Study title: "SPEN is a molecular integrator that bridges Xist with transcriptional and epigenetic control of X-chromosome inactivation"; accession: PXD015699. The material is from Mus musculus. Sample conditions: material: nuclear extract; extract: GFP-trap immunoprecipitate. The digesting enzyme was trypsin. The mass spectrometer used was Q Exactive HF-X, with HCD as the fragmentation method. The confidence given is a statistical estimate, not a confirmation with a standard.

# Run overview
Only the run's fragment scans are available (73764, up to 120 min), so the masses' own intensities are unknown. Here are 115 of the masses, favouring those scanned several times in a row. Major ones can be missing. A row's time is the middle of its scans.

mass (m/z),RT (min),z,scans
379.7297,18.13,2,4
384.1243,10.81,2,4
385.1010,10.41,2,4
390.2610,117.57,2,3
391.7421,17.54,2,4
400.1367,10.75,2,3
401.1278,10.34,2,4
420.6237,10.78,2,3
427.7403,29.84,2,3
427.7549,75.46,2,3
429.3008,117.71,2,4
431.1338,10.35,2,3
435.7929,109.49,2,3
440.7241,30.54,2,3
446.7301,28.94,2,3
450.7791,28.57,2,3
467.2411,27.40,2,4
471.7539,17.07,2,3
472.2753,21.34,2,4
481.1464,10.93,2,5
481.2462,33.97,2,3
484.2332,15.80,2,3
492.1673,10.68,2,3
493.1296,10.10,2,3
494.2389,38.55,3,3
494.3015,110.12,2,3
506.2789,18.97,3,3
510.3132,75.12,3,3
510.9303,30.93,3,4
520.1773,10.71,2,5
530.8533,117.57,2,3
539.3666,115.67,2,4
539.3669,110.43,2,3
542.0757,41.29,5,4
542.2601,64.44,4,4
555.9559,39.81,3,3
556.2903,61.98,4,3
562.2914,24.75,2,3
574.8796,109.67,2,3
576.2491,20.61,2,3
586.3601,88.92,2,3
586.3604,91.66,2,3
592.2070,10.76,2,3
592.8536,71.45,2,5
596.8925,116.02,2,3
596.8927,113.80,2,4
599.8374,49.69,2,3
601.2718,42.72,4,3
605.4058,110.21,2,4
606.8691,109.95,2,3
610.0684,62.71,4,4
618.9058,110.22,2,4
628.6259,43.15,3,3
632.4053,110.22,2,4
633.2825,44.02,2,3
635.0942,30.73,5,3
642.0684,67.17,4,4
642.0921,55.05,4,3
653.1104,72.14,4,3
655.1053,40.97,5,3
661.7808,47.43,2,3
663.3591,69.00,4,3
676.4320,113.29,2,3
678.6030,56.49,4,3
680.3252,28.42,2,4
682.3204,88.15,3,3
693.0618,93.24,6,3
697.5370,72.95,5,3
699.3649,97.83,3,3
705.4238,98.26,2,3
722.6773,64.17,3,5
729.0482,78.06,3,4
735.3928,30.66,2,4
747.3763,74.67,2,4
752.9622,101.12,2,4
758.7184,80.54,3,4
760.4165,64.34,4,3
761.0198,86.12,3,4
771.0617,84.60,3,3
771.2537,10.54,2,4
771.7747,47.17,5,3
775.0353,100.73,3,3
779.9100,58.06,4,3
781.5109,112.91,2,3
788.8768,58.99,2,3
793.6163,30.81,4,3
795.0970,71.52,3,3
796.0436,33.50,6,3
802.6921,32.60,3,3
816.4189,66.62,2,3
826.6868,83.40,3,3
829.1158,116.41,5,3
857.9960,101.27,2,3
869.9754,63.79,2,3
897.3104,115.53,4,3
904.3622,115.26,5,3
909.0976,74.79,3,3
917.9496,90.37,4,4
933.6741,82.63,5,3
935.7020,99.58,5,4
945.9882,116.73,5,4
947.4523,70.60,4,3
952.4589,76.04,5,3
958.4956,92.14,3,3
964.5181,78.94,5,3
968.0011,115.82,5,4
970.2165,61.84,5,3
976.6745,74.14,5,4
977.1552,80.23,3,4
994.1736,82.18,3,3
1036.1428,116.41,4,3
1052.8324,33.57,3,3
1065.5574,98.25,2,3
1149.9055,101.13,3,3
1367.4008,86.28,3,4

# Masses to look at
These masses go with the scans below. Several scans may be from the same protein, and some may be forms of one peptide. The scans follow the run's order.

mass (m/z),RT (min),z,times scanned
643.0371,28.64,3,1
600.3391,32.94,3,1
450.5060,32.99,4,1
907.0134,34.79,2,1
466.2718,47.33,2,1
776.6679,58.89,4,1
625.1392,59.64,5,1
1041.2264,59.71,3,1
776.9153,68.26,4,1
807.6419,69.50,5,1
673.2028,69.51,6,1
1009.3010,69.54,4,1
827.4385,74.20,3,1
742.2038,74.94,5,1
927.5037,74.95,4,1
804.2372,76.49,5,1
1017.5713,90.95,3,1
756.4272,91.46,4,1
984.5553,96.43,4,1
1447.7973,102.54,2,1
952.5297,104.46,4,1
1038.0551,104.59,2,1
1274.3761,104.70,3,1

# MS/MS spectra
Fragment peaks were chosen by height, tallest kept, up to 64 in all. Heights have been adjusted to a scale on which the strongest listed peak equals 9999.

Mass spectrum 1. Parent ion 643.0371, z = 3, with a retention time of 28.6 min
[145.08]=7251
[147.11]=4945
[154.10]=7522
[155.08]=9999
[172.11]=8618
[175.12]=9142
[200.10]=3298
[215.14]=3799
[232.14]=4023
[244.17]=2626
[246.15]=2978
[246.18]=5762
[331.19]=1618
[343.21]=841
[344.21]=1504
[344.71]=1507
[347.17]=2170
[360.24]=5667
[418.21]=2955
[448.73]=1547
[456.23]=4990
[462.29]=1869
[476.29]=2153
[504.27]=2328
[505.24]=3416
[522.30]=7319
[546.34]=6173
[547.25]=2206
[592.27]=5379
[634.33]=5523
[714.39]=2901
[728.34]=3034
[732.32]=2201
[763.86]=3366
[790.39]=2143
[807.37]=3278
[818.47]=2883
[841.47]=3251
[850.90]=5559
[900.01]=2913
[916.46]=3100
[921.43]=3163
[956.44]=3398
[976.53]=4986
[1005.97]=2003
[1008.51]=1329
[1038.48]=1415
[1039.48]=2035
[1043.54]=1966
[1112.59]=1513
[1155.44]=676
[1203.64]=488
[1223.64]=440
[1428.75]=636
Interpretation: KGKGKPQNLSASASVLDVK
Confidence: 90%
From: Sal-like protein 4 (Sall4, Q8BX22)
Marked peaks:
| m/z | ion |
|---|---|
| 147.11 | y1 |
| 246.18 | y2 |
| 476.29 | b9^2+ |
| 714.39 | y7-17 |
| 818.47 | y8 |
| 841.47 | b17^2+ |
| 900.01 | y18^2+ |
| 976.53 | y10 |
| 1203.64 | y12 |
| 1428.75 | y14 |

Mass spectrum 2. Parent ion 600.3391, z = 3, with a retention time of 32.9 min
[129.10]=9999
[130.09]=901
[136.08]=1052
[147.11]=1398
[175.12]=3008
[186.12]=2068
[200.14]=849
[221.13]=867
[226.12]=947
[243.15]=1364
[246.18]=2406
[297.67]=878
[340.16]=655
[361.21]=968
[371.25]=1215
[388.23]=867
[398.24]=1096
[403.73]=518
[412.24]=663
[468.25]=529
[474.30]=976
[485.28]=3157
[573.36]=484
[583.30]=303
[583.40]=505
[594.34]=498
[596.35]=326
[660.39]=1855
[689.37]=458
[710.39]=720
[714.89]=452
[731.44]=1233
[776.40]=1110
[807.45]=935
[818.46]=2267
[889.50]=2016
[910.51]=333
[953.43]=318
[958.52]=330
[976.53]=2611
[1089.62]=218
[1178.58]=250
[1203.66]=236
Against scan 1, this peptide measures about 128.09 Da lighter. Recurring here: scan 1's y1, y2, y8, y10 and y12. Moved by the same mass, divided by the ion's charge: scan 1's b9^2+ to 412.24 (b8^2+ here).
Interpretation: GKGKPQNLSASASVLDVK
Confidence: 99%
From: Sal-like protein 4 (Sall4, Q8BX22)
Marked peaks:
| m/z | ion |
|---|---|
| 129.10 | y1-18 |
| 130.09 | y1-17 |
| 147.11 | y1 |
| 186.12 | b2 |
| 226.12 | b3-17 |
| 243.15 | b3 |
| 246.18 | y2 |
| 340.16 | PQN internal |
| 361.21 | y3 |
| 403.73 | b8-17^2+ |
| 412.24 | b8^2+ |
| 468.25 | KPQN internal |
| 474.30 | y4 |
| 573.36 | y5 |
| 594.34 | p-18^3+ |
| 596.35 | b6 |
| 660.39 | y6 |
| 710.39 | b7 |
| 714.89 | y14^2+ |
| 807.45 | y16^2+ |
| 818.46 | y8 |
| 889.50 | y9 |
| 910.51 | b9 |
| 958.52 | y10-18 |
| 976.53 | y10 |
| 1089.62 | y11 |
| 1203.66 | y12 |

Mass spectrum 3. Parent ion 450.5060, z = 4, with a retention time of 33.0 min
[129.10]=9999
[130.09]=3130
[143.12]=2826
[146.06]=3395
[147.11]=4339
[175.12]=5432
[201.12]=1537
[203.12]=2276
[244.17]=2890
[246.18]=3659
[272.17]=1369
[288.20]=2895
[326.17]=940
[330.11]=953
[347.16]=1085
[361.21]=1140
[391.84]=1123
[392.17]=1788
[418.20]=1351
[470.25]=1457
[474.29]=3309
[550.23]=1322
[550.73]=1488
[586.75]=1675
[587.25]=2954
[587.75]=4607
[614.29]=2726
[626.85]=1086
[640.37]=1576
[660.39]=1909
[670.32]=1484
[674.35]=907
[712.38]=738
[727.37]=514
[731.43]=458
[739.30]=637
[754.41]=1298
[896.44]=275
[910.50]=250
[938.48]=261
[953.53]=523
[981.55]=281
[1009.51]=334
The same neutral mass as scan 2, in a different charge state and at about the same time. Recurring here: scan 2's y1, y2, y3, y4 and y6.
Interpretation: GKGKPQNLSASASVLDVK
Confidence: 90%
From: Sal-like protein 4 (Sall4, Q8BX22)
Marked peaks:
| m/z | ion |
|---|---|
| 129.10 | y1-18 |
| 130.09 | y1-17 |
| 147.11 | y1 |
| 246.18 | y2 |
| 361.21 | y3 |
| 474.29 | y4 |
| 660.39 | y6 |
| 731.43 | y7 |
| 981.55 | b10 |

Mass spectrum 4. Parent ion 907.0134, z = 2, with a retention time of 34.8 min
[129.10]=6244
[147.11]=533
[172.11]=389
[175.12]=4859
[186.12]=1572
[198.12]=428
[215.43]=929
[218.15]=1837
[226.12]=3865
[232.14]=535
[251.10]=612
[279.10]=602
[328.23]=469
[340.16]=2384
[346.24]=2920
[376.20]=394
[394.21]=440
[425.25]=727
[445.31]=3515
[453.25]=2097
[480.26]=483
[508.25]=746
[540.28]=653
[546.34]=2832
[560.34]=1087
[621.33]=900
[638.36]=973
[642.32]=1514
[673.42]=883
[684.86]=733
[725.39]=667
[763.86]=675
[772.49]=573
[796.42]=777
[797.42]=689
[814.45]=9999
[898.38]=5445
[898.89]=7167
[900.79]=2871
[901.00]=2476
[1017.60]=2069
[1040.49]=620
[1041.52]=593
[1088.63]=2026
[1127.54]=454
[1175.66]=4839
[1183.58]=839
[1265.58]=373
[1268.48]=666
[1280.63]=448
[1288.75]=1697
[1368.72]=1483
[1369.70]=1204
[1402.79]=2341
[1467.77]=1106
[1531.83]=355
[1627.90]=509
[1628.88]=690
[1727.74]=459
Interpretation: GKPQNLSASASVLDVKAK
Confidence: 99%
From: Sal-like protein 4 (Sall4, Q8BX22)
Marked peaks:
| m/z | ion |
|---|---|
| 129.10 | y1-18 |
| 147.11 | y1 |
| 186.12 | b2 |
| 198.12 | PQ-28 internal |
| 218.15 | y2 |
| 226.12 | PQ internal |
| 328.23 | y3-18 |
| 340.16 | PQN internal |
| 346.24 | y3 |
| 394.21 | b4-17 |
| 445.31 | y4 |
| 453.25 | PQNL internal |
| 508.25 | b5-17 |
| 540.28 | PQNLS internal |
| 560.34 | y5 |
| 621.33 | b6-17 |
| 638.36 | b6 |
| 673.42 | y6 |
| 684.86 | b14^2+ |
| 725.39 | b7 |
| 772.49 | y7 |
| 796.42 | b8 |
| 814.45 | y16^2+ |
| 1017.60 | y10 |
| 1041.52 | b11 |
| 1088.63 | y11 |
| 1175.66 | y12 |
| 1288.75 | y13 |
| 1368.72 | b14 |
| 1402.79 | y14 |
| 1467.77 | b15 |
| 1627.90 | y16 |

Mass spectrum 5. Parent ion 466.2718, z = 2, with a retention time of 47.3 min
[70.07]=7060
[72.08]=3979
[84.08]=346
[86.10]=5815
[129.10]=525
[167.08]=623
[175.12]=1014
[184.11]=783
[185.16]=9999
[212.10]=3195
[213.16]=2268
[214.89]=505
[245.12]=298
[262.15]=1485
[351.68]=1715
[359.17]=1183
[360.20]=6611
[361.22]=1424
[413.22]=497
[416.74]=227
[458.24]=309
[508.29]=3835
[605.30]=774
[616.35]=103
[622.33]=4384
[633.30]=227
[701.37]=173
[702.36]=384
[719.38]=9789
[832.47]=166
Interpretation: VLPNFVSR
Confidence: 99%
From: Sal-like protein 4 (Sall4, Q8BX22)
Marked peaks:
| m/z | ion |
|---|---|
| 70.07 | imm. P |
| 72.08 | imm. V |
| 86.10 | imm. L/I |
| 175.12 | y1 |
| 184.11 | PN-28 internal |
| 185.16 | a2 |
| 212.10 | PN internal |
| 213.16 | b2 |
| 245.12 | y2-17 |
| 262.15 | y2 |
| 351.68 | y6-17^2+ |
| 359.17 | PNF internal |
| 360.20 | y6^2+ |
| 361.22 | y3 |
| 416.74 | y7^2+ |
| 458.24 | PNFV internal |
| 508.29 | y4 |
| 605.30 | y5-17 |
| 622.33 | y5 |
| 701.37 | y6-18 |
| 702.36 | y6-17 |
| 719.38 | y6 |
| 832.47 | y7 |

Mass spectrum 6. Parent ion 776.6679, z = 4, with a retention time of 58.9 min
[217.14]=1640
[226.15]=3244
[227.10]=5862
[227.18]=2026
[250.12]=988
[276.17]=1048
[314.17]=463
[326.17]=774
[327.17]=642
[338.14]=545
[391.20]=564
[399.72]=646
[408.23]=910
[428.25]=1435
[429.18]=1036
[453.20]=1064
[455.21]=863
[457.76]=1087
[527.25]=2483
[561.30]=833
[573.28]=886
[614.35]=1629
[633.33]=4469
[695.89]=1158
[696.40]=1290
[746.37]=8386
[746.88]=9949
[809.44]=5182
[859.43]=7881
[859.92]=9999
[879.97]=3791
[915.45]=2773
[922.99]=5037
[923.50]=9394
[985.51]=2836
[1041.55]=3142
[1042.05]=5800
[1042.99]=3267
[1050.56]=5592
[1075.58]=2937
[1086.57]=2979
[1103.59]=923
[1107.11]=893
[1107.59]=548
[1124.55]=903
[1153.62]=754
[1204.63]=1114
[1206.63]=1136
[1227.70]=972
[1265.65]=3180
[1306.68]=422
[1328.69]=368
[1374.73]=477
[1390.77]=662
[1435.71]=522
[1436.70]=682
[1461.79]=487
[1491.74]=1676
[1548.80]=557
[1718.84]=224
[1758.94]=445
Interpretation: QAKLPHASVPSAASPLSSGLTSFTLKPD[Dehydrated]GTR
Confidence: 25%
Competing matches: QAKLPHASVPSAASPLSSGLTSFTLKPDGT[Dehydrated]R, probability 5%; something unlisted, probability 70%
Too few site-determining ions to place the modification firmly.
From: Sal-like protein 4 (Sall4, Q8BX22), if the peptide is right
Marked peaks (first sequence):
| m/z | ion |
|---|---|
| 276.17 | y2 |
| 327.17 | PSAA internal |
| 408.23 | b8-18^2+ |
| 457.76 | b9-18^2+ |
| 527.25 | y5 |
| 879.97 | y17^2+ |
| 923.50 | y18^2+ |
| 985.51 | y20-18^2+ |
| 1086.57 | y22^2+ |
| 1103.59 | y10 |
| 1204.63 | y11 |
| 1206.63 | y25-17^2+ |
| 1328.69 | b14-17 |
| 1374.73 | y13 |
| 1461.79 | y14 |
| 1548.80 | y15 |
| 1758.94 | y17 |

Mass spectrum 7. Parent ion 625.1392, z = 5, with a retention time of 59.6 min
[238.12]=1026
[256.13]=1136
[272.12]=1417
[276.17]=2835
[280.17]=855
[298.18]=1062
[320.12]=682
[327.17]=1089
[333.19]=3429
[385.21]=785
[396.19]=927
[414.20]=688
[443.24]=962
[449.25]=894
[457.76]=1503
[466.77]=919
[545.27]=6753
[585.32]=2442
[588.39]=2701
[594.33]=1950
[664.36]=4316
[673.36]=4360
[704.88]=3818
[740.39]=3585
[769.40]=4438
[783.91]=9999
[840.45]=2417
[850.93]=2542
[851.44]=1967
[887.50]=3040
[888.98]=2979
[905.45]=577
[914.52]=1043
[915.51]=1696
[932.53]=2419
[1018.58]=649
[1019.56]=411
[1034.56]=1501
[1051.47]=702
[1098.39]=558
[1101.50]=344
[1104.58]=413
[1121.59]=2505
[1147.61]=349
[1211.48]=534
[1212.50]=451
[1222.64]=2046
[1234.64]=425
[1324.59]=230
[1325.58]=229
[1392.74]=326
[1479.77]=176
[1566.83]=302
Interpretation: QAKLPHASVPSAASPLSSGLTSFTLKPDGTR
Confidence: 99%
From: Sal-like protein 4 (Sall4, Q8BX22)
Marked peaks:
| m/z | ion |
|---|---|
| 238.12 | PSA-18 internal |
| 256.13 | PSA internal |
| 276.17 | y2 |
| 280.17 | SPL-18 internal |
| 298.18 | SPL internal |
| 327.17 | PSAA internal |
| 333.19 | y3 |
| 385.21 | SPLS internal |
| 414.20 | PSAAS internal |
| 457.76 | b9-18^2+ |
| 466.77 | b9^2+ |
| 545.27 | y5 |
| 585.32 | b12-18^2+ |
| 594.33 | b12^2+ |
| 664.36 | b14-18^2+ |
| 673.36 | y6 |
| 740.39 | y14^2+ |
| 783.91 | y15^2+ |
| 840.45 | y16^2+ |
| 887.50 | y8 |
| 888.98 | y17^2+ |
| 914.52 | b9-18 |
| 915.51 | b9-17 |
| 932.53 | b9 |
| 1034.56 | y9 |
| 1121.59 | y10 |
| 1222.64 | y11 |
| 1392.74 | y13 |
| 1479.77 | y14 |

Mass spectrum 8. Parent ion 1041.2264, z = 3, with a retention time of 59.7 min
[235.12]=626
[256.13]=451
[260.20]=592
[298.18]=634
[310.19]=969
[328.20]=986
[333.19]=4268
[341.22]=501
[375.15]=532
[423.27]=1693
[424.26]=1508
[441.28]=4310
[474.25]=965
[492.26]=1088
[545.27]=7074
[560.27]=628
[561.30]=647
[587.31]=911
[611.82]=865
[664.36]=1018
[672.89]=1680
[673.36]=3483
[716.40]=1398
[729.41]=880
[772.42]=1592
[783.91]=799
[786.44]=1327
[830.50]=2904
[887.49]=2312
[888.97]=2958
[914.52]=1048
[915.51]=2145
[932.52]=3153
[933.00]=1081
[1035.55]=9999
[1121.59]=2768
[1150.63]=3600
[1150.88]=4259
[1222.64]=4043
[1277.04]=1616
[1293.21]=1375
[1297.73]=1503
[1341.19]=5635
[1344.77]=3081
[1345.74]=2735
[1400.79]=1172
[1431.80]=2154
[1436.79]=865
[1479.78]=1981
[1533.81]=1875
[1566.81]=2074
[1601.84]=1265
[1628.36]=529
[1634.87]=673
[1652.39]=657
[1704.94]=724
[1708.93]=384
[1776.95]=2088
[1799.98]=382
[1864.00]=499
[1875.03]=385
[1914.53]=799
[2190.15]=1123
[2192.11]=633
Same neutral mass as scan 7, in a different charge state and at about the same time. Shared peaks include scan 7's y5, y6, y8, y10, y11, y14, y15^2+ and y17^2+.
Interpretation: QAKLPHASVPSAASPLSSGLTSFTLKPDGTR
Confidence: 90%
From: Sal-like protein 4 (Sall4, Q8BX22)
Marked peaks:
| m/z | ion |
|---|---|
| 235.12 | PH internal |
| 256.13 | PSA internal |
| 298.18 | SPL internal |
| 310.19 | b3-18 |
| 328.20 | b3 |
| 333.19 | y3 |
| 423.27 | b4-18 |
| 424.26 | b4-17 |
| 441.28 | b4 |
| 492.26 | PHASV internal |
| 545.27 | y5 |
| 561.30 | y10^2+ |
| 611.82 | y11^2+ |
| 664.36 | b14-18^2+ |
| 673.36 | y6 |
| 729.41 | b7-17 |
| 783.91 | y15^2+ |
| 786.44 | y7 |
| 887.49 | y8 |
| 888.97 | y17^2+ |
| 914.52 | b9-18 |
| 915.51 | b9-17 |
| 1035.55 | p-17^3+ |
| 1121.59 | y10 |
| 1222.64 | y11 |
| 1341.19 | y27^2+ |
| 1479.78 | y14 |
| 1566.81 | y15 |
| 1776.95 | y17 |
| 1864.00 | y18 |
| 2190.15 | y22 |

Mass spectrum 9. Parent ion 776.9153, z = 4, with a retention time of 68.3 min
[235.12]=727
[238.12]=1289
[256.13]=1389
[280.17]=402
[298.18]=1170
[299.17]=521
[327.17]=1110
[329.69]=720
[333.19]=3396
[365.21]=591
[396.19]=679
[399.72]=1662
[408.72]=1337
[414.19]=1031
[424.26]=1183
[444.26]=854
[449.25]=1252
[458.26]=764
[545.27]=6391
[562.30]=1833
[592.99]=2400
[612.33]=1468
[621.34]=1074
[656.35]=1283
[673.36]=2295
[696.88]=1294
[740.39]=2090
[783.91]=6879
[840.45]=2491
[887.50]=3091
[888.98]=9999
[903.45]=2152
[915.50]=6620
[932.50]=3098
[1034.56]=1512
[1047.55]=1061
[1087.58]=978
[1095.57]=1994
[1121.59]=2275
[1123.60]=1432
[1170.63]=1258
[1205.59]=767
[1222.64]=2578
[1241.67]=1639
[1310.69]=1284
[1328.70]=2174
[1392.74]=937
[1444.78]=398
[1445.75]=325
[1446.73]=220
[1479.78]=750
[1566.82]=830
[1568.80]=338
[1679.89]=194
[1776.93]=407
Relative to scan 8, this peptide measures about 17.03 Da lighter. Recurring here: that scan's y6, y8, y10, y11, y14, y15, y15^2+ and y17^2+. Moved by the same mass: scan 8's b4 to 424.26.
Interpretation: [Gln->pyro-Glu]-QAKLPHASVPSAASPLSSGLTSFTLKPDGTR
Confidence: 99%
From: Sal-like protein 4 (Sall4, Q8BX22)
Marked peaks:
| m/z | ion |
|---|---|
| 235.12 | PH internal |
| 238.12 | PSA-18 internal |
| 256.13 | PSA internal |
| 280.17 | SPL-18 internal |
| 298.18 | SPL internal |
| 327.17 | PSAA internal |
| 329.69 | b6^2+ |
| 333.19 | y3 |
| 365.21 | b7^2+ |
| 399.72 | b8-18^2+ |
| 408.72 | b8^2+ |
| 424.26 | b4 |
| 449.25 | b9-18^2+ |
| 458.26 | b9^2+ |
| 545.27 | y5 |
| 592.99 | y17^3+ |
| 612.33 | b13-18^2+ |
| 621.34 | b13^2+ |
| 673.36 | y6 |
| 696.88 | y13^2+ |
| 740.39 | y14^2+ |
| 783.91 | y15^2+ |
| 840.45 | y16^2+ |
| 887.50 | y8 |
| 888.98 | y17^2+ |
| 915.50 | b9 |
| 932.50 | y18^2+ |
| 1034.56 | y9 |
| 1095.57 | y22^2+ |
| 1121.59 | y10 |
| 1170.63 | b12 |
| 1222.64 | y11 |
| 1241.67 | b13 |
| 1310.69 | b14-18 |
| 1328.70 | b14 |
| 1392.74 | y13 |
| 1479.78 | y14 |
| 1566.82 | y15 |
| 1679.89 | y16 |

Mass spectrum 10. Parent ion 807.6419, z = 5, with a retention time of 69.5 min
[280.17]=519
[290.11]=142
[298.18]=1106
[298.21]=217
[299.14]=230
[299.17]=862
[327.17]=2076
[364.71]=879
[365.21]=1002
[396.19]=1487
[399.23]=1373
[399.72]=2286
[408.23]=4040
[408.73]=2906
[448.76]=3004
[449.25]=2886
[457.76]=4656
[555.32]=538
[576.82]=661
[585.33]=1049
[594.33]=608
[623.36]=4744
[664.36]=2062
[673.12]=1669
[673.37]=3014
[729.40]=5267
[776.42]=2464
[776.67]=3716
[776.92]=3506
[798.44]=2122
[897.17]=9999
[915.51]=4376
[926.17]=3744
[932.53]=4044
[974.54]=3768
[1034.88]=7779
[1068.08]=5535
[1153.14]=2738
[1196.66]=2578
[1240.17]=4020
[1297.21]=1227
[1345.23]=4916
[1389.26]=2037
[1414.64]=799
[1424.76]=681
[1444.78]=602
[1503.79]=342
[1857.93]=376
Relative to scan 7, the neutral mass is about 912.51 Da heavier. The peaks in common include that scan's b9 and b12^2+. Moved by the same mass, divided by the ion's charge: scan 7's y14^2+ to 1196.66 (y22^2+ here), y15^2+ to 1240.17 (y23^2+ here), y17^2+ to 1345.23 (y25^2+ here).
Interpretation: QAKLPHASVPSAASPLSSGLTSFTLKPDGTRVLPNFVSR
Confidence: 90%
From: Sal-like protein 4 (Sall4, Q8BX22)
Marked peaks:
| m/z | ion |
|---|---|
| 280.17 | SPL-18 internal |
| 298.18 | SPL internal |
| 327.17 | PSAA internal |
| 364.71 | b7-18^2+ |
| 365.21 | b7-17^2+ |
| 408.23 | b8-18^2+ |
| 408.73 | b8-17^2+ |
| 449.25 | b14^3+ |
| 457.76 | b9-18^2+ |
| 555.32 | PLSSGL internal |
| 585.33 | b12-18^2+ |
| 594.33 | b12^2+ |
| 623.36 | y11^2+ |
| 664.36 | b14-18^2+ |
| 673.37 | b14^2+ |
| 729.40 | y13^2+ |
| 897.17 | y25^3+ |
| 915.51 | b9-17 |
| 926.17 | y26^3+ |
| 932.53 | b9 |
| 1034.88 | y30^3+ |
| 1068.08 | y19^2+ |
| 1153.14 | y21^2+ |
| 1196.66 | y22^2+ |
| 1240.17 | y23^2+ |
| 1345.23 | y25^2+ |
| 1424.76 | b15-18 |

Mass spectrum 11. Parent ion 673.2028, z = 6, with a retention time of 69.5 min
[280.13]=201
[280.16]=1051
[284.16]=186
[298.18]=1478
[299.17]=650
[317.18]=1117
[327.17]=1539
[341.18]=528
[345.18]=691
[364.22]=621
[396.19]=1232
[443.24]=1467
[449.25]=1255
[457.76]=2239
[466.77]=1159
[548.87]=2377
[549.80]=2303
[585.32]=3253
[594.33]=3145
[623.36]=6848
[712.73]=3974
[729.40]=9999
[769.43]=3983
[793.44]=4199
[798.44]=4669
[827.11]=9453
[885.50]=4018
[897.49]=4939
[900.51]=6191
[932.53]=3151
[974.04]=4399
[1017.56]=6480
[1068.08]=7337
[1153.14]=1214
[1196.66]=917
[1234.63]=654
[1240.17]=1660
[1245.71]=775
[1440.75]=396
The same neutral mass as scan 10, at another charge and at about the same time. Shared peaks include scan 10's b12^2+, b14^3+, y11^2+, y13^2+, y19^2+, y21^2+, y22^2+ and y23^2+.
Interpretation: QAKLPHASVPSAASPLSSGLTSFTLKPDGTRVLPNFVSR
Confidence: 90%
From: Sal-like protein 4 (Sall4, Q8BX22)
Marked peaks:
| m/z | ion |
|---|---|
| 280.16 | SPL-18 internal |
| 284.16 | SVP internal |
| 298.18 | SPL internal |
| 327.17 | PSAA internal |
| 341.18 | KPD internal |
| 345.18 | LSSG internal |
| 449.25 | b14^3+ |
| 457.76 | b9-18^2+ |
| 466.77 | b9^2+ |
| 549.80 | b11-18^2+ |
| 585.32 | b12-18^2+ |
| 594.33 | b12^2+ |
| 623.36 | y11^2+ |
| 729.40 | y13^2+ |
| 769.43 | b16-18^2+ |
| 793.44 | y14^2+ |
| 827.11 | y23^3+ |
| 900.51 | y16^2+ |
| 932.53 | b9 |
| 974.04 | y17^2+ |
| 1017.56 | y18^2+ |
| 1068.08 | y19^2+ |
| 1153.14 | y21^2+ |
| 1196.66 | y22^2+ |
| 1240.17 | y23^2+ |
| 1245.71 | y11 |
| 1440.75 | y13-17 |

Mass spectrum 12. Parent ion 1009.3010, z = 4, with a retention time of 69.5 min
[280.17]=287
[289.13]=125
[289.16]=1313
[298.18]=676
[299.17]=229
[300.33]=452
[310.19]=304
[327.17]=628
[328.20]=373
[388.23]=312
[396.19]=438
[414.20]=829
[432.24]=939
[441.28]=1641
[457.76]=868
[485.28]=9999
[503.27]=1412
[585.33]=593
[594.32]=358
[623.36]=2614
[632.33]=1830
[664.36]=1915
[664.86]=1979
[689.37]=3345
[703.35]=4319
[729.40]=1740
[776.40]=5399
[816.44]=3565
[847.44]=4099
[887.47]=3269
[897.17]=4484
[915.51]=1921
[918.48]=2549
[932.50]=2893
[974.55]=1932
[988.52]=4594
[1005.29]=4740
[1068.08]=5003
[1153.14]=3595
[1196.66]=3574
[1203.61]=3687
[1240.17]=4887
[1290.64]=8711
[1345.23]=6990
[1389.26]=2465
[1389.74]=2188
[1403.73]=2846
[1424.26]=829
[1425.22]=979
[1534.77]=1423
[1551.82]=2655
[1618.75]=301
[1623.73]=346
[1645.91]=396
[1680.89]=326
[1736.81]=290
The same neutral mass as scan 11, in a different charge state and at about the same time. Shared peaks include scan 11's b12^2+, y11^2+, y13^2+, y19^2+, y21^2+, y22^2+ and y23^2+.
Interpretation: QAKLPHASVPSAASPLSSGLTSFTLKPDGTRVLPNFVSR
Confidence: 90%
From: Sal-like protein 4 (Sall4, Q8BX22)
Marked peaks:
| m/z | ion |
|---|---|
| 280.17 | SPL-18 internal |
| 298.18 | SPL internal |
| 310.19 | b3-18 |
| 327.17 | PSAA internal |
| 328.20 | b3 |
| 414.20 | PSAAS internal |
| 441.28 | b4 |
| 457.76 | b9-18^2+ |
| 585.33 | b12-18^2+ |
| 594.32 | b12^2+ |
| 623.36 | y11^2+ |
| 664.36 | b14-18^2+ |
| 664.86 | b14-17^2+ |
| 729.40 | y13^2+ |
| 816.44 | b8-17 |
| 897.17 | y25^3+ |
| 915.51 | b9-17 |
| 1068.08 | y19^2+ |
| 1153.14 | y21^2+ |
| 1196.66 | y22^2+ |
| 1240.17 | y23^2+ |
| 1345.23 | y25^2+ |
| 1424.26 | y27^2+ |
| 1551.82 | y30^2+ |

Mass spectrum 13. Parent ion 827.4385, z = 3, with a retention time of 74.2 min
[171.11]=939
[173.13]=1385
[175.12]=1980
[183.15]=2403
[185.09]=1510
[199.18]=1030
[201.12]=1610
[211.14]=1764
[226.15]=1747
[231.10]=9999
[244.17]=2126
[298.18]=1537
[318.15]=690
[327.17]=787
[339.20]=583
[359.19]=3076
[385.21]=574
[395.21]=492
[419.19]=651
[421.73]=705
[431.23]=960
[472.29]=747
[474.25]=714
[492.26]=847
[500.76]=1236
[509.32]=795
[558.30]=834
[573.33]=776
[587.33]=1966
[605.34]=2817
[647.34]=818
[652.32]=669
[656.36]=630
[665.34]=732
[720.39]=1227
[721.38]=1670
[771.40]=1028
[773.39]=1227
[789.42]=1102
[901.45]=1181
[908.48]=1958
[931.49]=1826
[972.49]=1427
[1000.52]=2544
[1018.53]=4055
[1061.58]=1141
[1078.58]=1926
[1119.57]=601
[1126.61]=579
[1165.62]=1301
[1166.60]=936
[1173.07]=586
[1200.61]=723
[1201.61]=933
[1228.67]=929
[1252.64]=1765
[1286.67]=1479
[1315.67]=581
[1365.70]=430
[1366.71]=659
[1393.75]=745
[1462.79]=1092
Interpretation: LPHASVPSAASPLSSGLTSFTLKPD
Confidence: 99%
From: Sal-like protein 4 (Sall4, Q8BX22)
Marked peaks:
| m/z | ion |
|---|---|
| 171.11 | GL internal |
| 173.13 | LS-28 internal |
| 183.15 | a2 |
| 185.09 | PS internal |
| 201.12 | LS internal |
| 211.14 | b2 |
| 226.15 | KP internal |
| 231.10 | y2 |
| 298.18 | SPL internal |
| 327.17 | PSAA internal |
| 359.19 | y3 |
| 385.21 | SPLS internal |
| 395.21 | y7-18^2+ |
| 421.73 | b9-18^2+ |
| 492.26 | PHASV internal |
| 500.76 | b11-18^2+ |
| 558.30 | b12^2+ |
| 573.33 | y5 |
| 587.33 | b6-18 |
| 605.34 | b6 |
| 720.39 | y6 |
| 721.38 | b16-18^2+ |
| 771.40 | b8-18 |
| 789.42 | b8 |
| 908.48 | y8 |
| 931.49 | b10 |
| 1000.52 | b11-18 |
| 1018.53 | b11 |
| 1061.58 | b22^2+ |
| 1078.58 | y10 |
| 1165.62 | y11 |
| 1228.67 | b13 |
| 1252.64 | y12 |
| 1365.70 | y13 |
| 1366.71 | y13 isotope |
| 1462.79 | y14 |

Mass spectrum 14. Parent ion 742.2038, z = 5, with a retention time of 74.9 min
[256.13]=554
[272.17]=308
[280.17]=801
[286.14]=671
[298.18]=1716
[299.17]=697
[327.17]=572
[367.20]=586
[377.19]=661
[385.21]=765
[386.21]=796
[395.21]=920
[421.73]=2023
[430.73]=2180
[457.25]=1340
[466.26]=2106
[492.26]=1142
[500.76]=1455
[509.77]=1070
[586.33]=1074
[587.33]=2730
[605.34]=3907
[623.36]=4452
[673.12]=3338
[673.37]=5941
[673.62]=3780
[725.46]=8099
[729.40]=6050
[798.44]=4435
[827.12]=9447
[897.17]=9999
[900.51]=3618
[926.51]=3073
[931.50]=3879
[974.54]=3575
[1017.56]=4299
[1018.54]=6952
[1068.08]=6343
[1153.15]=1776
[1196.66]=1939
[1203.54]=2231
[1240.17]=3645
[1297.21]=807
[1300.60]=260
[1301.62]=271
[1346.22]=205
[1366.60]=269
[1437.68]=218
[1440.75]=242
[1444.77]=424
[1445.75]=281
Against scan 10, the neutral mass is about 327.19 Da lighter. The peaks in common include that scan's y11^2+, y13^2+, y19^2+, y21^2+, y22^2+, y23^2+ and y25^3+. Shifted by that mass, divided by the ion's charge: scan 10's b9 to 605.34 (b6 here), b12^2+ to 430.73 (b9^2+ here), b14^2+ to 509.77 (b11^2+ here).
Interpretation: LPHASVPSAASPLSSGLTSFTLKPDGTRVLPNFVSR
Confidence: 90%
From: Sal-like protein 4 (Sall4, Q8BX22)
Marked peaks:
| m/z | ion |
|---|---|
| 256.13 | PSA internal |
| 280.17 | SPL-18 internal |
| 298.18 | SPL internal |
| 327.17 | PSAA internal |
| 385.21 | SPLS internal |
| 386.21 | b8-18^2+ |
| 395.21 | HASV internal |
| 421.73 | b9-18^2+ |
| 430.73 | b9^2+ |
| 457.25 | b10-18^2+ |
| 466.26 | b10^2+ |
| 492.26 | PHASV internal |
| 500.76 | b11-18^2+ |
| 509.77 | b11^2+ |
| 586.33 | y10-17^2+ |
| 587.33 | b6-18 |
| 605.34 | b6 |
| 623.36 | y11^2+ |
| 729.40 | y13^2+ |
| 827.12 | y23^3+ |
| 897.17 | y25^3+ |
| 900.51 | y16^2+ |
| 931.50 | b10 |
| 1017.56 | y18^2+ |
| 1018.54 | b11 |
| 1068.08 | y19^2+ |
| 1153.15 | y21^2+ |
| 1196.66 | y22^2+ |
| 1240.17 | y23^2+ |
| 1440.75 | y13-17 |

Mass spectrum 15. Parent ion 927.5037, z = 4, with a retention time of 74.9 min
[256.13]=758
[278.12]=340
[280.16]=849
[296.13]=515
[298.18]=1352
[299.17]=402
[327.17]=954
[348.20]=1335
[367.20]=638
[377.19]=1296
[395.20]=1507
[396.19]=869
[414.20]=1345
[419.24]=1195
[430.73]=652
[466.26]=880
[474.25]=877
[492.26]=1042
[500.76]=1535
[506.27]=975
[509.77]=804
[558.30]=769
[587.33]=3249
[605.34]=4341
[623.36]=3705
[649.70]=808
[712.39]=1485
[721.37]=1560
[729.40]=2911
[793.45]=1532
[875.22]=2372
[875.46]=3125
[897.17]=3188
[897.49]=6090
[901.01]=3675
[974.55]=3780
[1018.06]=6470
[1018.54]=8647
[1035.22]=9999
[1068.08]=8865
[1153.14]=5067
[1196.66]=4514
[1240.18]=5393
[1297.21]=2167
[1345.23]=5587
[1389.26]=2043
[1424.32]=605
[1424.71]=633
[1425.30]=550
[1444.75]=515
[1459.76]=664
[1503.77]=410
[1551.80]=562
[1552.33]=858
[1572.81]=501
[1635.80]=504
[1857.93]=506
The same neutral mass as scan 14, at another charge and at about the same time. Shared peaks include scan 14's b11^2+, y11^2+, y13^2+, y19^2+, y21^2+, y22^2+, y23^2+ and y25^3+.
Interpretation: LPHASVPSAASPLSSGLTSFTLKPDGTRVLPNFVSR
Confidence: 90%
From: Sal-like protein 4 (Sall4, Q8BX22)
Marked peaks:
| m/z | ion |
|---|---|
| 256.13 | PSA internal |
| 278.12 | HAS-18 internal |
| 280.16 | SPL-18 internal |
| 296.13 | HAS internal |
| 298.18 | SPL internal |
| 327.17 | PSAA internal |
| 348.20 | b3 |
| 395.20 | HASV internal |
| 419.24 | b4 |
| 430.73 | b9^2+ |
| 466.26 | b10^2+ |
| 492.26 | PHASV internal |
| 500.76 | b11-18^2+ |
| 506.27 | b5 |
| 509.77 | b11^2+ |
| 558.30 | b12^2+ |
| 587.33 | b6-18 |
| 605.34 | b6 |
| 623.36 | y11^2+ |
| 649.70 | y17^3+ |
| 712.39 | y19^3+ |
| 721.37 | b16-18^2+ |
| 729.40 | y13^2+ |
| 793.45 | y14^2+ |
| 897.17 | y25^3+ |
| 897.49 | y25^3+ isotope |
| 1018.54 | b11 |
| 1068.08 | y19^2+ |
| 1153.14 | y21^2+ |
| 1196.66 | y22^2+ |
| 1240.18 | y23^2+ |
| 1345.23 | y25^2+ |
| 1459.76 | b16 |
| 1551.80 | y30^2+ |

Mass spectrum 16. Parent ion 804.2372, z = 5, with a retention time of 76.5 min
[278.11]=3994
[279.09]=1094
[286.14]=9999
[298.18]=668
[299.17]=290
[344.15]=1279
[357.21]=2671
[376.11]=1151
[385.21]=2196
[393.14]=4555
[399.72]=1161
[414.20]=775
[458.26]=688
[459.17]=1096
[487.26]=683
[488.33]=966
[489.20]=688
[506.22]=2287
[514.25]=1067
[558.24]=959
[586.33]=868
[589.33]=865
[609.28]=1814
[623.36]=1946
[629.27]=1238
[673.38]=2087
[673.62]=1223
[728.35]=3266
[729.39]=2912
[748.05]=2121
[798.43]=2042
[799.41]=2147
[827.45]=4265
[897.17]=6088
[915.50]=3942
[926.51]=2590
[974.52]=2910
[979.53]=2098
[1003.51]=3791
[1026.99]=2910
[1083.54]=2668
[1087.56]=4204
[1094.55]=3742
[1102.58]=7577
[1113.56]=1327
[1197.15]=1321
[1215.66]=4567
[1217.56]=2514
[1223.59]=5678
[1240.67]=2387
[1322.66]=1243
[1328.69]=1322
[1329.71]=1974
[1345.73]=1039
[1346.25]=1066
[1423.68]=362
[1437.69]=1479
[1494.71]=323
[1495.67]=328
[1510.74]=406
Relative to scan 10, the neutral mass is about 17.02 Da lighter. The peaks in common include scan 10's y11^2+ and y25^3+. Shifted by that mass: scan 10's b9 to 915.50.
Interpretation: [Gln->pyro-Glu]-QAKLPHASVPSAASPLSSGLTSFTLKPDGTRVLPNFVSR
Confidence: 60%
Competing matches: something unlisted, probability 40%
From: Sal-like protein 4 (Sall4, Q8BX22), if the peptide is right
Marked peaks:
| m/z | ion |
|---|---|
| 399.72 | b8-18^2+ |
| 458.26 | b9^2+ |
| 586.33 | y10-17^2+ |
| 623.36 | y11^2+ |
| 729.39 | b7 |
| 798.43 | b8-18 |
| 799.41 | b8-17 |
| 897.17 | y25^3+ |
| 915.50 | b9 |
| 1328.69 | b14 |
| 1329.71 | b14 isotope |

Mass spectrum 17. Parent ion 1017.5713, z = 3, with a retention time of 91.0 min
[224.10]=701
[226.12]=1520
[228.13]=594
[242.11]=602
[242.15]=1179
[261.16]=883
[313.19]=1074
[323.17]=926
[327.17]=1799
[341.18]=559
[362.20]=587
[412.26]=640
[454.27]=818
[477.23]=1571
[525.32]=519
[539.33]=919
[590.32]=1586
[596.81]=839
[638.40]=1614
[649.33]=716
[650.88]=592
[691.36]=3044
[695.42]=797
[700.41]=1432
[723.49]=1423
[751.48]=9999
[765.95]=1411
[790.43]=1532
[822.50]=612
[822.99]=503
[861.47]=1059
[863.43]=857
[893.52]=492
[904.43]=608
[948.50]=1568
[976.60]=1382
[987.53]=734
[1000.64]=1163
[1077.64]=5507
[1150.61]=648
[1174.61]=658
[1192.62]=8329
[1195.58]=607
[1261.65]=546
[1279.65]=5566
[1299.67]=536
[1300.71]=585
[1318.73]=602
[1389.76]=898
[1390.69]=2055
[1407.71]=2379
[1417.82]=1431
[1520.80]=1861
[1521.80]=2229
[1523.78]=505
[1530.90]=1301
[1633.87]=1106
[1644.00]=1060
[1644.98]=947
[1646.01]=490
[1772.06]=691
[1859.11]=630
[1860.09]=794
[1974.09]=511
Interpretation: RLPSALLPQTPGSVLLQSPFSAVTLDQSK
Confidence: 99%
From: Sal-like protein 4 (Sall4, Q8BX22)
Marked peaks:
| m/z | ion |
|---|---|
| 224.10 | PGS-18 internal |
| 226.12 | PQ internal |
| 242.11 | PGS internal |
| 242.15 | LQ internal |
| 327.17 | PQT internal |
| 341.18 | PGSV internal |
| 362.20 | y3 |
| 454.27 | PGSVL internal |
| 477.23 | y4 |
| 525.32 | b5 |
| 539.33 | b10^2+ |
| 590.32 | y5 |
| 596.81 | y11^2+ |
| 638.40 | b6 |
| 650.88 | b13-18^2+ |
| 691.36 | y6 |
| 700.41 | b14-18^2+ |
| 723.49 | a7 |
| 751.48 | b7 |
| 765.95 | b15^2+ |
| 790.43 | y7 |
| 822.50 | b16^2+ |
| 861.47 | y8 |
| 948.50 | y9 |
| 976.60 | b9 |
| 987.53 | y19^2+ |
| 1077.64 | b10 |
| 1150.61 | y22^2+ |
| 1174.61 | y11-18 |
| 1192.62 | y11 |
| 1261.65 | y12-18 |
| 1279.65 | y12 |
| 1318.73 | b13 |
| 1390.69 | y13-17 |
| 1407.71 | y13 |
| 1417.82 | b14 |
| 1520.80 | y14 |
| 1521.80 | y14 isotope |
| 1530.90 | b15 |
| 1633.87 | y15 |
| 1644.00 | b16 |
| 1772.06 | b17 |
| 1859.11 | b18 |

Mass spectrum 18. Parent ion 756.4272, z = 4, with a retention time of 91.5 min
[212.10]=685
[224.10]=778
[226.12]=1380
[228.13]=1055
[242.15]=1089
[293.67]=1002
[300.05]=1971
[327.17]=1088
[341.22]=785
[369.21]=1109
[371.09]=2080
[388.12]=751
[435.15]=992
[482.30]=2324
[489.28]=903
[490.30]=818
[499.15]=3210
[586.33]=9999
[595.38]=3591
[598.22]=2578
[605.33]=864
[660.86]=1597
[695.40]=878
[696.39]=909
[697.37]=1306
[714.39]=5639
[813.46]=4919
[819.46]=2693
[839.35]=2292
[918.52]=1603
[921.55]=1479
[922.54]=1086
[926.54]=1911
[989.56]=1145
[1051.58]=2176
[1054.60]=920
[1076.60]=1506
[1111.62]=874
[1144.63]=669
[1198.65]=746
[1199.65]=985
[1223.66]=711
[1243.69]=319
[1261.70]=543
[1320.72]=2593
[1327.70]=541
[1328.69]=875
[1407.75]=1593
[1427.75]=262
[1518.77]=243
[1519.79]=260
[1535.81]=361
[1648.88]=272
Interpretation: LPSALLPQTPGSVLLQSPFSAVTLDQSKK
Confidence: 99%
From: Sal-like protein 4 (Sall4, Q8BX22)
Marked peaks:
| m/z | ion |
|---|---|
| 327.17 | PQT internal |
| 341.22 | a4 |
| 369.21 | b4 |
| 482.30 | b5 |
| 490.30 | y4 |
| 595.38 | b6 |
| 605.33 | y5 |
| 660.86 | y12^2+ |
| 819.46 | y7 |
| 918.52 | y8 |
| 921.55 | b9 |
| 989.56 | y9 |
| 1051.58 | y20^2+ |
| 1076.60 | y10 |
| 1144.63 | b12-18 |
| 1223.66 | y11 |
| 1320.72 | y12 |
| 1407.75 | y13 |
| 1518.77 | y14-17 |
| 1519.79 | y14-17 isotope |
| 1535.81 | y14 |
| 1648.88 | y15 |

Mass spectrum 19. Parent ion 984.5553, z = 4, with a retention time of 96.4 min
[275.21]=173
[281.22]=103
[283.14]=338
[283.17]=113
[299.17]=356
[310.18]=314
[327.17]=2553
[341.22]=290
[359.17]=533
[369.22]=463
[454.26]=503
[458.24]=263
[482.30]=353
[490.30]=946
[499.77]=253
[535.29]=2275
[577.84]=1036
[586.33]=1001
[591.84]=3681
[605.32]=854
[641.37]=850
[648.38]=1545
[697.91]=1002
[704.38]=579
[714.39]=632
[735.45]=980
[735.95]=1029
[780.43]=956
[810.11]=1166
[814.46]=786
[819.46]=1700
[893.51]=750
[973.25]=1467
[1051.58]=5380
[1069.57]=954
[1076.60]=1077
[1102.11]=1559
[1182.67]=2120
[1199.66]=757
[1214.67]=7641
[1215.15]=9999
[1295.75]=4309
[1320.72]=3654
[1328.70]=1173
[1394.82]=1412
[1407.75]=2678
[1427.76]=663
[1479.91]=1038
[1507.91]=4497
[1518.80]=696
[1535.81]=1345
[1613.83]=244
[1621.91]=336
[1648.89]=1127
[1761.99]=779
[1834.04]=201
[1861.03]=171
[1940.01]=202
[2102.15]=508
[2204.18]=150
Compared with scan 18, the neutral mass is about 912.51 Da heavier. The peaks in common include scan 18's y5, y7, y10, y12, y13, y14, y15 and y20^2+. Shifted by that mass: scan 18's b5 to 1394.82 (b13 here), b6 to 1507.91 (b14 here).
Interpretation: VLPNFVSRLPSALLPQTPGSVLLQSPFSAVTLDQSKK
Confidence: 90%
From: Sal-like protein 4 (Sall4, Q8BX22)
Marked peaks:
| m/z | ion |
|---|---|
| 275.21 | y2 |
| 327.17 | PQT internal |
| 359.17 | PNF internal |
| 369.22 | LPSA internal |
| 458.24 | PNFV internal |
| 482.30 | PSALL internal |
| 490.30 | y4 |
| 605.32 | y5 |
| 641.37 | b12^2+ |
| 697.91 | b13^2+ |
| 704.38 | y13^2+ |
| 810.11 | y23^3+ |
| 819.46 | y7 |
| 1051.58 | y20^2+ |
| 1076.60 | y10 |
| 1102.11 | y21^2+ |
| 1214.67 | y23^2+ |
| 1320.72 | y12 |
| 1394.82 | b13 |
| 1407.75 | y13 |
| 1479.91 | a14 |
| 1507.91 | b14 |
| 1535.81 | y14 |
| 1648.89 | y15 |
| 1761.99 | y16 |
| 2102.15 | y20 |

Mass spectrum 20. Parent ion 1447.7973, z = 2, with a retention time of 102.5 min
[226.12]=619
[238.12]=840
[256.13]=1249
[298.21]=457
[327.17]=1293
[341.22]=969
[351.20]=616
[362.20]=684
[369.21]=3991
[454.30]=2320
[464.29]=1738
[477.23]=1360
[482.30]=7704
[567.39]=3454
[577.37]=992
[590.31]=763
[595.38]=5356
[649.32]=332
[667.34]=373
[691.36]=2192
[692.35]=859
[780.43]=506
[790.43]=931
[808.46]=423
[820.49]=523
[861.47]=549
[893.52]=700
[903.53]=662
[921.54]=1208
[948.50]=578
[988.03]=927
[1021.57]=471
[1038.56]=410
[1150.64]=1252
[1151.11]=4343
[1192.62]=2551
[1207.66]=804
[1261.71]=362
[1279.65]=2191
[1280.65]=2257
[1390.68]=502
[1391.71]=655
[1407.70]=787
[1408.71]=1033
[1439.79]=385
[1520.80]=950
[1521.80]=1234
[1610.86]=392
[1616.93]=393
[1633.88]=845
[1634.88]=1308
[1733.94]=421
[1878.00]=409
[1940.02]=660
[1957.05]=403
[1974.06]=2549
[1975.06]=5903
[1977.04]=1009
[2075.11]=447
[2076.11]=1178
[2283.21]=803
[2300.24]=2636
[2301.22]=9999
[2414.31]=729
Compared with scan 18, this peptide measures about 128.10 Da lighter. Shared peaks include scan 18's b4, b5, b6 and b9. Moved by the same mass: that scan's y4 to 362.20 (y3 here), y5 to 477.23 (y4 here), y7 to 691.36 (y6 here), y8 to 790.43 (y7 here), y9 to 861.47 (y8 here).
Interpretation: LPSALLPQTPGSVLLQSPFSAVTLDQSK
Confidence: 99%
From: Sal-like protein 4 (Sall4, Q8BX22)
Marked peaks:
| m/z | ion |
|---|---|
| 226.12 | PQ internal |
| 238.12 | PSA-18 internal |
| 256.13 | PSA internal |
| 298.21 | ALL internal |
| 327.17 | PQT internal |
| 341.22 | a4 |
| 351.20 | b4-18 |
| 362.20 | y3 |
| 369.21 | b4 |
| 454.30 | a5 |
| 464.29 | b5-18 |
| 477.23 | y4 |
| 482.30 | b5 |
| 567.39 | a6 |
| 577.37 | b6-18 |
| 590.31 | y5 |
| 595.38 | b6 |
| 691.36 | y6 |
| 790.43 | y7 |
| 820.49 | b8 |
| 861.47 | y8 |
| 903.53 | b9-18 |
| 921.54 | b9 |
| 948.50 | y9 |
| 1192.62 | y11 |
| 1261.71 | b13 |
| 1279.65 | y12 |
| 1280.65 | y12 isotope |
| 1390.68 | y13-17 |
| 1407.70 | y13 |
| 1408.71 | y13 isotope |
| 1520.80 | y14 |
| 1521.80 | y14 isotope |
| 1633.88 | y15 |
| 1634.88 | y15 isotope |
| 1974.06 | y19 |
| 1975.06 | y19 isotope |
| 2075.11 | y20 |

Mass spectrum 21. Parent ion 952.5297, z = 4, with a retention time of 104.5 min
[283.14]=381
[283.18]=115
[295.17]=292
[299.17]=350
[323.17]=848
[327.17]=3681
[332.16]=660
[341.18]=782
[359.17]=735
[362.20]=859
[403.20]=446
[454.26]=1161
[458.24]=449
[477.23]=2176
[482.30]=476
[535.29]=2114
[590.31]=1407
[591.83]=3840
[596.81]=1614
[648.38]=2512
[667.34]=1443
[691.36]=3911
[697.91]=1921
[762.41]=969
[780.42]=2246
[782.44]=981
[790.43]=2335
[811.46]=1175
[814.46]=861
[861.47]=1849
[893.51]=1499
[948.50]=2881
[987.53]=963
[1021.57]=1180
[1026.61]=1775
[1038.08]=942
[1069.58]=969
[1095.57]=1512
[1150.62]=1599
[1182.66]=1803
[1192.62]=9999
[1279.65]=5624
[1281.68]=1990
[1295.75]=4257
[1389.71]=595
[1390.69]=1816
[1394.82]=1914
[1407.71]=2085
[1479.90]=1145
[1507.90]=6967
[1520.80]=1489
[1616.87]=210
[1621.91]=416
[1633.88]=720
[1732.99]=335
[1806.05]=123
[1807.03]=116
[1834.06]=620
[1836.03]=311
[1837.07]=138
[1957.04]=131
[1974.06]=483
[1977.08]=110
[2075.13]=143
Compared with scan 19, the neutral mass is about 128.10 Da lighter. Shared peaks include scan 19's b13, b13^2+ and b14. Moved by the same mass: scan 19's y4 to 362.20 (y3 here), y5 to 477.23 (y4 here), y7 to 691.36 (y6 here), y10 to 948.50 (y9 here), y12 to 1192.62 (y11 here).
Interpretation: VLPNFVSRLPSALLPQTPGSVLLQSPFSAVTLDQSK
Confidence: 99%
From: Sal-like protein 4 (Sall4, Q8BX22)
Marked peaks:
| m/z | ion |
|---|---|
| 327.17 | PQT internal |
| 332.16 | SPF internal |
| 341.18 | PGSV internal |
| 359.17 | PNF internal |
| 362.20 | y3 |
| 403.20 | PFSA internal |
| 458.24 | PNFV internal |
| 477.23 | y4 |
| 590.31 | y5 |
| 596.81 | y11^2+ |
| 691.36 | y6 |
| 697.91 | b13^2+ |
| 790.43 | y7 |
| 861.47 | y8 |
| 948.50 | y9 |
| 987.53 | y19^2+ |
| 1026.61 | b9 |
| 1038.08 | b20^2+ |
| 1095.57 | y10 |
| 1150.62 | y22^2+ |
| 1192.62 | y11 |
| 1279.65 | y12 |
| 1389.71 | y13-18 |
| 1390.69 | y13-17 |
| 1394.82 | b13 |
| 1407.71 | y13 |
| 1479.90 | a14 |
| 1507.90 | b14 |
| 1520.80 | y14 |
| 1633.88 | y15 |
| 1834.06 | b17 |
| 1957.04 | y19-17 |
| 1974.06 | y19 |

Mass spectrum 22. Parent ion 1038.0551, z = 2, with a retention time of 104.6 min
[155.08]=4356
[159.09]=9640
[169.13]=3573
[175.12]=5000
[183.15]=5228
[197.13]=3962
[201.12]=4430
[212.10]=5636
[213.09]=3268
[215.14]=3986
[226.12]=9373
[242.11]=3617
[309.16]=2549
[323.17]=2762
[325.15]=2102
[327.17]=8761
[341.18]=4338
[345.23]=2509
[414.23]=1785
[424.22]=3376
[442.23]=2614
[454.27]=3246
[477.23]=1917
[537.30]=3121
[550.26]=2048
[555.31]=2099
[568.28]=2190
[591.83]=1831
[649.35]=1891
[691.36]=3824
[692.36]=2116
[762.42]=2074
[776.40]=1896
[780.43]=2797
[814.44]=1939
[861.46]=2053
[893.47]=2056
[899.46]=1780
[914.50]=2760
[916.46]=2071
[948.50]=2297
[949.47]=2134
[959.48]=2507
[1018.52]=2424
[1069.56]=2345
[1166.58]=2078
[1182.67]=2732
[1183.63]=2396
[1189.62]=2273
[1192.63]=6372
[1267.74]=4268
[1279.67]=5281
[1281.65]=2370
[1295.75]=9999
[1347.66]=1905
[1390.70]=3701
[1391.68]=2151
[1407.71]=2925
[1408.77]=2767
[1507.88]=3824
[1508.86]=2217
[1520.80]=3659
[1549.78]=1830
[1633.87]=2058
Compared with scan 20, the neutral mass is about 819.48 Da lighter. Shared peaks include that scan's y6, y8, y9, y11, y12, y13, y14 and y15. Moved by the same mass: scan 20's b13 to 442.23 (b5 here).
Interpretation: TPGSVLLQSPFSAVTLDQSK
Confidence: 90%
From: Sal-like protein 4 (Sall4, Q8BX22)
Marked peaks:
| m/z | ion |
|---|---|
| 242.11 | PGS internal |
| 325.15 | b4-18 |
| 341.18 | PGSV internal |
| 414.23 | a5 |
| 424.22 | b5-18 |
| 442.23 | b5 |
| 454.27 | PGSVL internal |
| 477.23 | y4 |
| 537.30 | b6-18 |
| 555.31 | b6 |
| 691.36 | y6 |
| 861.46 | y8 |
| 948.50 | y9 |
| 1192.63 | y11 |
| 1279.67 | y12 |
| 1390.70 | y13-17 |
| 1407.71 | y13 |
| 1520.80 | y14 |
| 1633.87 | y15 |

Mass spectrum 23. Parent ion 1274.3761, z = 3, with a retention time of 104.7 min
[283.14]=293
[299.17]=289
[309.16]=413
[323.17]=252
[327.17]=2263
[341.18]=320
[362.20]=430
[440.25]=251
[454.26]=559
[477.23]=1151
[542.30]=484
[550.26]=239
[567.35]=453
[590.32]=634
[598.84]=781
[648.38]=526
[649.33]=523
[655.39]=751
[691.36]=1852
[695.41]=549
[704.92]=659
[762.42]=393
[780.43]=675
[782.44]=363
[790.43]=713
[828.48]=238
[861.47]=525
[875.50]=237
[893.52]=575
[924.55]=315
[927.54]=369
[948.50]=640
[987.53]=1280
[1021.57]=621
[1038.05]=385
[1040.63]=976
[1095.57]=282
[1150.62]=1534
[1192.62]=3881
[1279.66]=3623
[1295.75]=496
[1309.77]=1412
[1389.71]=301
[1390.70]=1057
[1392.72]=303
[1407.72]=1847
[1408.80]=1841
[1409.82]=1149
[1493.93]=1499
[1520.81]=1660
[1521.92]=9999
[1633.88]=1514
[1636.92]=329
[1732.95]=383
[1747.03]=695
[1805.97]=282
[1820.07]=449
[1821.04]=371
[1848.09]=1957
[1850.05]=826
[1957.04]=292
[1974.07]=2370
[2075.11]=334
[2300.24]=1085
Relative to scan 21, the neutral mass is about 14.02 Da heavier. Shared peaks include scan 21's y11, y12, y13, y14, y15, y19, y19^2+ and y22^2+. Shifted by that mass, divided by the ion's charge: that scan's b9 to 1040.63, b13^2+ to 704.92, b14 to 1521.92, b17 to 1848.09.
Interpretation: VLPNFVSR[Methyl]LPSALLPQTPGSVLLQSPFSAVTLDQSK
Confidence: 80%
Competing matches: something unlisted, probability 20%
From: Sal-like protein 4 (Sall4, Q8BX22), if the peptide is right
Marked peaks:
| m/z | ion |
|---|---|
| 309.16 | PQT-18 internal |
| 327.17 | PQT internal |
| 341.18 | PGSV internal |
| 362.20 | y3 |
| 440.25 | LPQT internal |
| 454.26 | PGSVL internal |
| 477.23 | y4 |
| 567.35 | PGSVLL internal |
| 590.32 | y5 |
| 648.38 | b12^2+ |
| 691.36 | y6 |
| 704.92 | b13^2+ |
| 790.43 | y7 |
| 861.47 | y8 |
| 924.55 | b17^2+ |
| 927.54 | b8 |
| 948.50 | y9 |
| 987.53 | y19^2+ |
| 1038.05 | y20^2+ |
| 1040.63 | b9 |
| 1095.57 | y10 |
| 1150.62 | y22^2+ |
| 1192.62 | y11 |
| 1279.66 | y12 |
| 1295.75 | b12 |
| 1389.71 | y13-18 |
| 1390.70 | y13-17 |
| 1407.72 | y13 |
| 1493.93 | a14 |
| 1520.81 | y14 |
| 1521.92 | b14 |
| 1633.88 | y15 |
| 1732.95 | y16 |
| 1747.03 | b16 |
| 1820.07 | a17 |
| 1848.09 | b17 |
| 1957.04 | y19-17 |
| 1974.07 | y19 |
| 2075.11 | y20 |
| 2300.24 | y22 |

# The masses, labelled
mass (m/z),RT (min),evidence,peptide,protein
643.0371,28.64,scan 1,KGKGKPQNLSASASVLDVK,Sall4
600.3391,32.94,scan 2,GKGKPQNLSASASVLDVK,Sall4
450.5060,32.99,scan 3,GKGKPQNLSASASVLDVK,Sall4
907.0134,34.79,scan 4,GKPQNLSASASVLDVKAK,Sall4
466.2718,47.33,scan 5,VLPNFVSR,Sall4
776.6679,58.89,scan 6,QAKLPHASVPSAASPLSSGLTSFTLKPD[Dehydrated]GTR (only a guess),"Sall4, if the peptide is right"
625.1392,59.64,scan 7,QAKLPHASVPSAASPLSSGLTSFTLKPDGTR,Sall4
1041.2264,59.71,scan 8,QAKLPHASVPSAASPLSSGLTSFTLKPDGTR,Sall4
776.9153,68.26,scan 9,[Gln->pyro-Glu]-QAKLPHASVPSAASPLSSGLTSFTLKPDGTR,Sall4
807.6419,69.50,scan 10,QAKLPHASVPSAASPLSSGLTSFTLKPDGTRVLPNFVSR,Sall4
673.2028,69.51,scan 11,QAKLPHASVPSAASPLSSGLTSFTLKPDGTRVLPNFVSR,Sall4
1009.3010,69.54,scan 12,QAKLPHASVPSAASPLSSGLTSFTLKPDGTRVLPNFVSR,Sall4
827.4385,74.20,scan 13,LPHASVPSAASPLSSGLTSFTLKPD,Sall4
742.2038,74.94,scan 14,LPHASVPSAASPLSSGLTSFTLKPDGTRVLPNFVSR,Sall4
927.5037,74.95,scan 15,LPHASVPSAASPLSSGLTSFTLKPDGTRVLPNFVSR,Sall4
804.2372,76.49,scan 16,[Gln->pyro-Glu]-QAKLPHASVPSAASPLSSGLTSFTLKPDGTRVLPNFVSR (uncertain),"Sall4, if the peptide is right"
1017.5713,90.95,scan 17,RLPSALLPQTPGSVLLQSPFSAVTLDQSK,Sall4
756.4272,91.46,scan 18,LPSALLPQTPGSVLLQSPFSAVTLDQSKK,Sall4
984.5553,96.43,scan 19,VLPNFVSRLPSALLPQTPGSVLLQSPFSAVTLDQSKK,Sall4
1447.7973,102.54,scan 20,LPSALLPQTPGSVLLQSPFSAVTLDQSK,Sall4
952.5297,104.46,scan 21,VLPNFVSRLPSALLPQTPGSVLLQSPFSAVTLDQSK,Sall4
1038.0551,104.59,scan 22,TPGSVLLQSPFSAVTLDQSK,Sall4
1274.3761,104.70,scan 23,VLPNFVSR[Methyl]LPSALLPQTPGSVLLQSPFSAVTLDQSK (uncertain),"Sall4, if the peptide is right"

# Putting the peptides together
- Scans 1, 2, 3, 4, 5, 7, 8, 9, 10, 11, 12, 13, 14, 15, 17, 18, 19, 20, 21 and 22: 14 peptides of Sal-like protein 4 (Sall4, Q8BX22). These scans cover residues 292-379 of its 1067 residues. Scans 6, 16 and 23 may belong here too.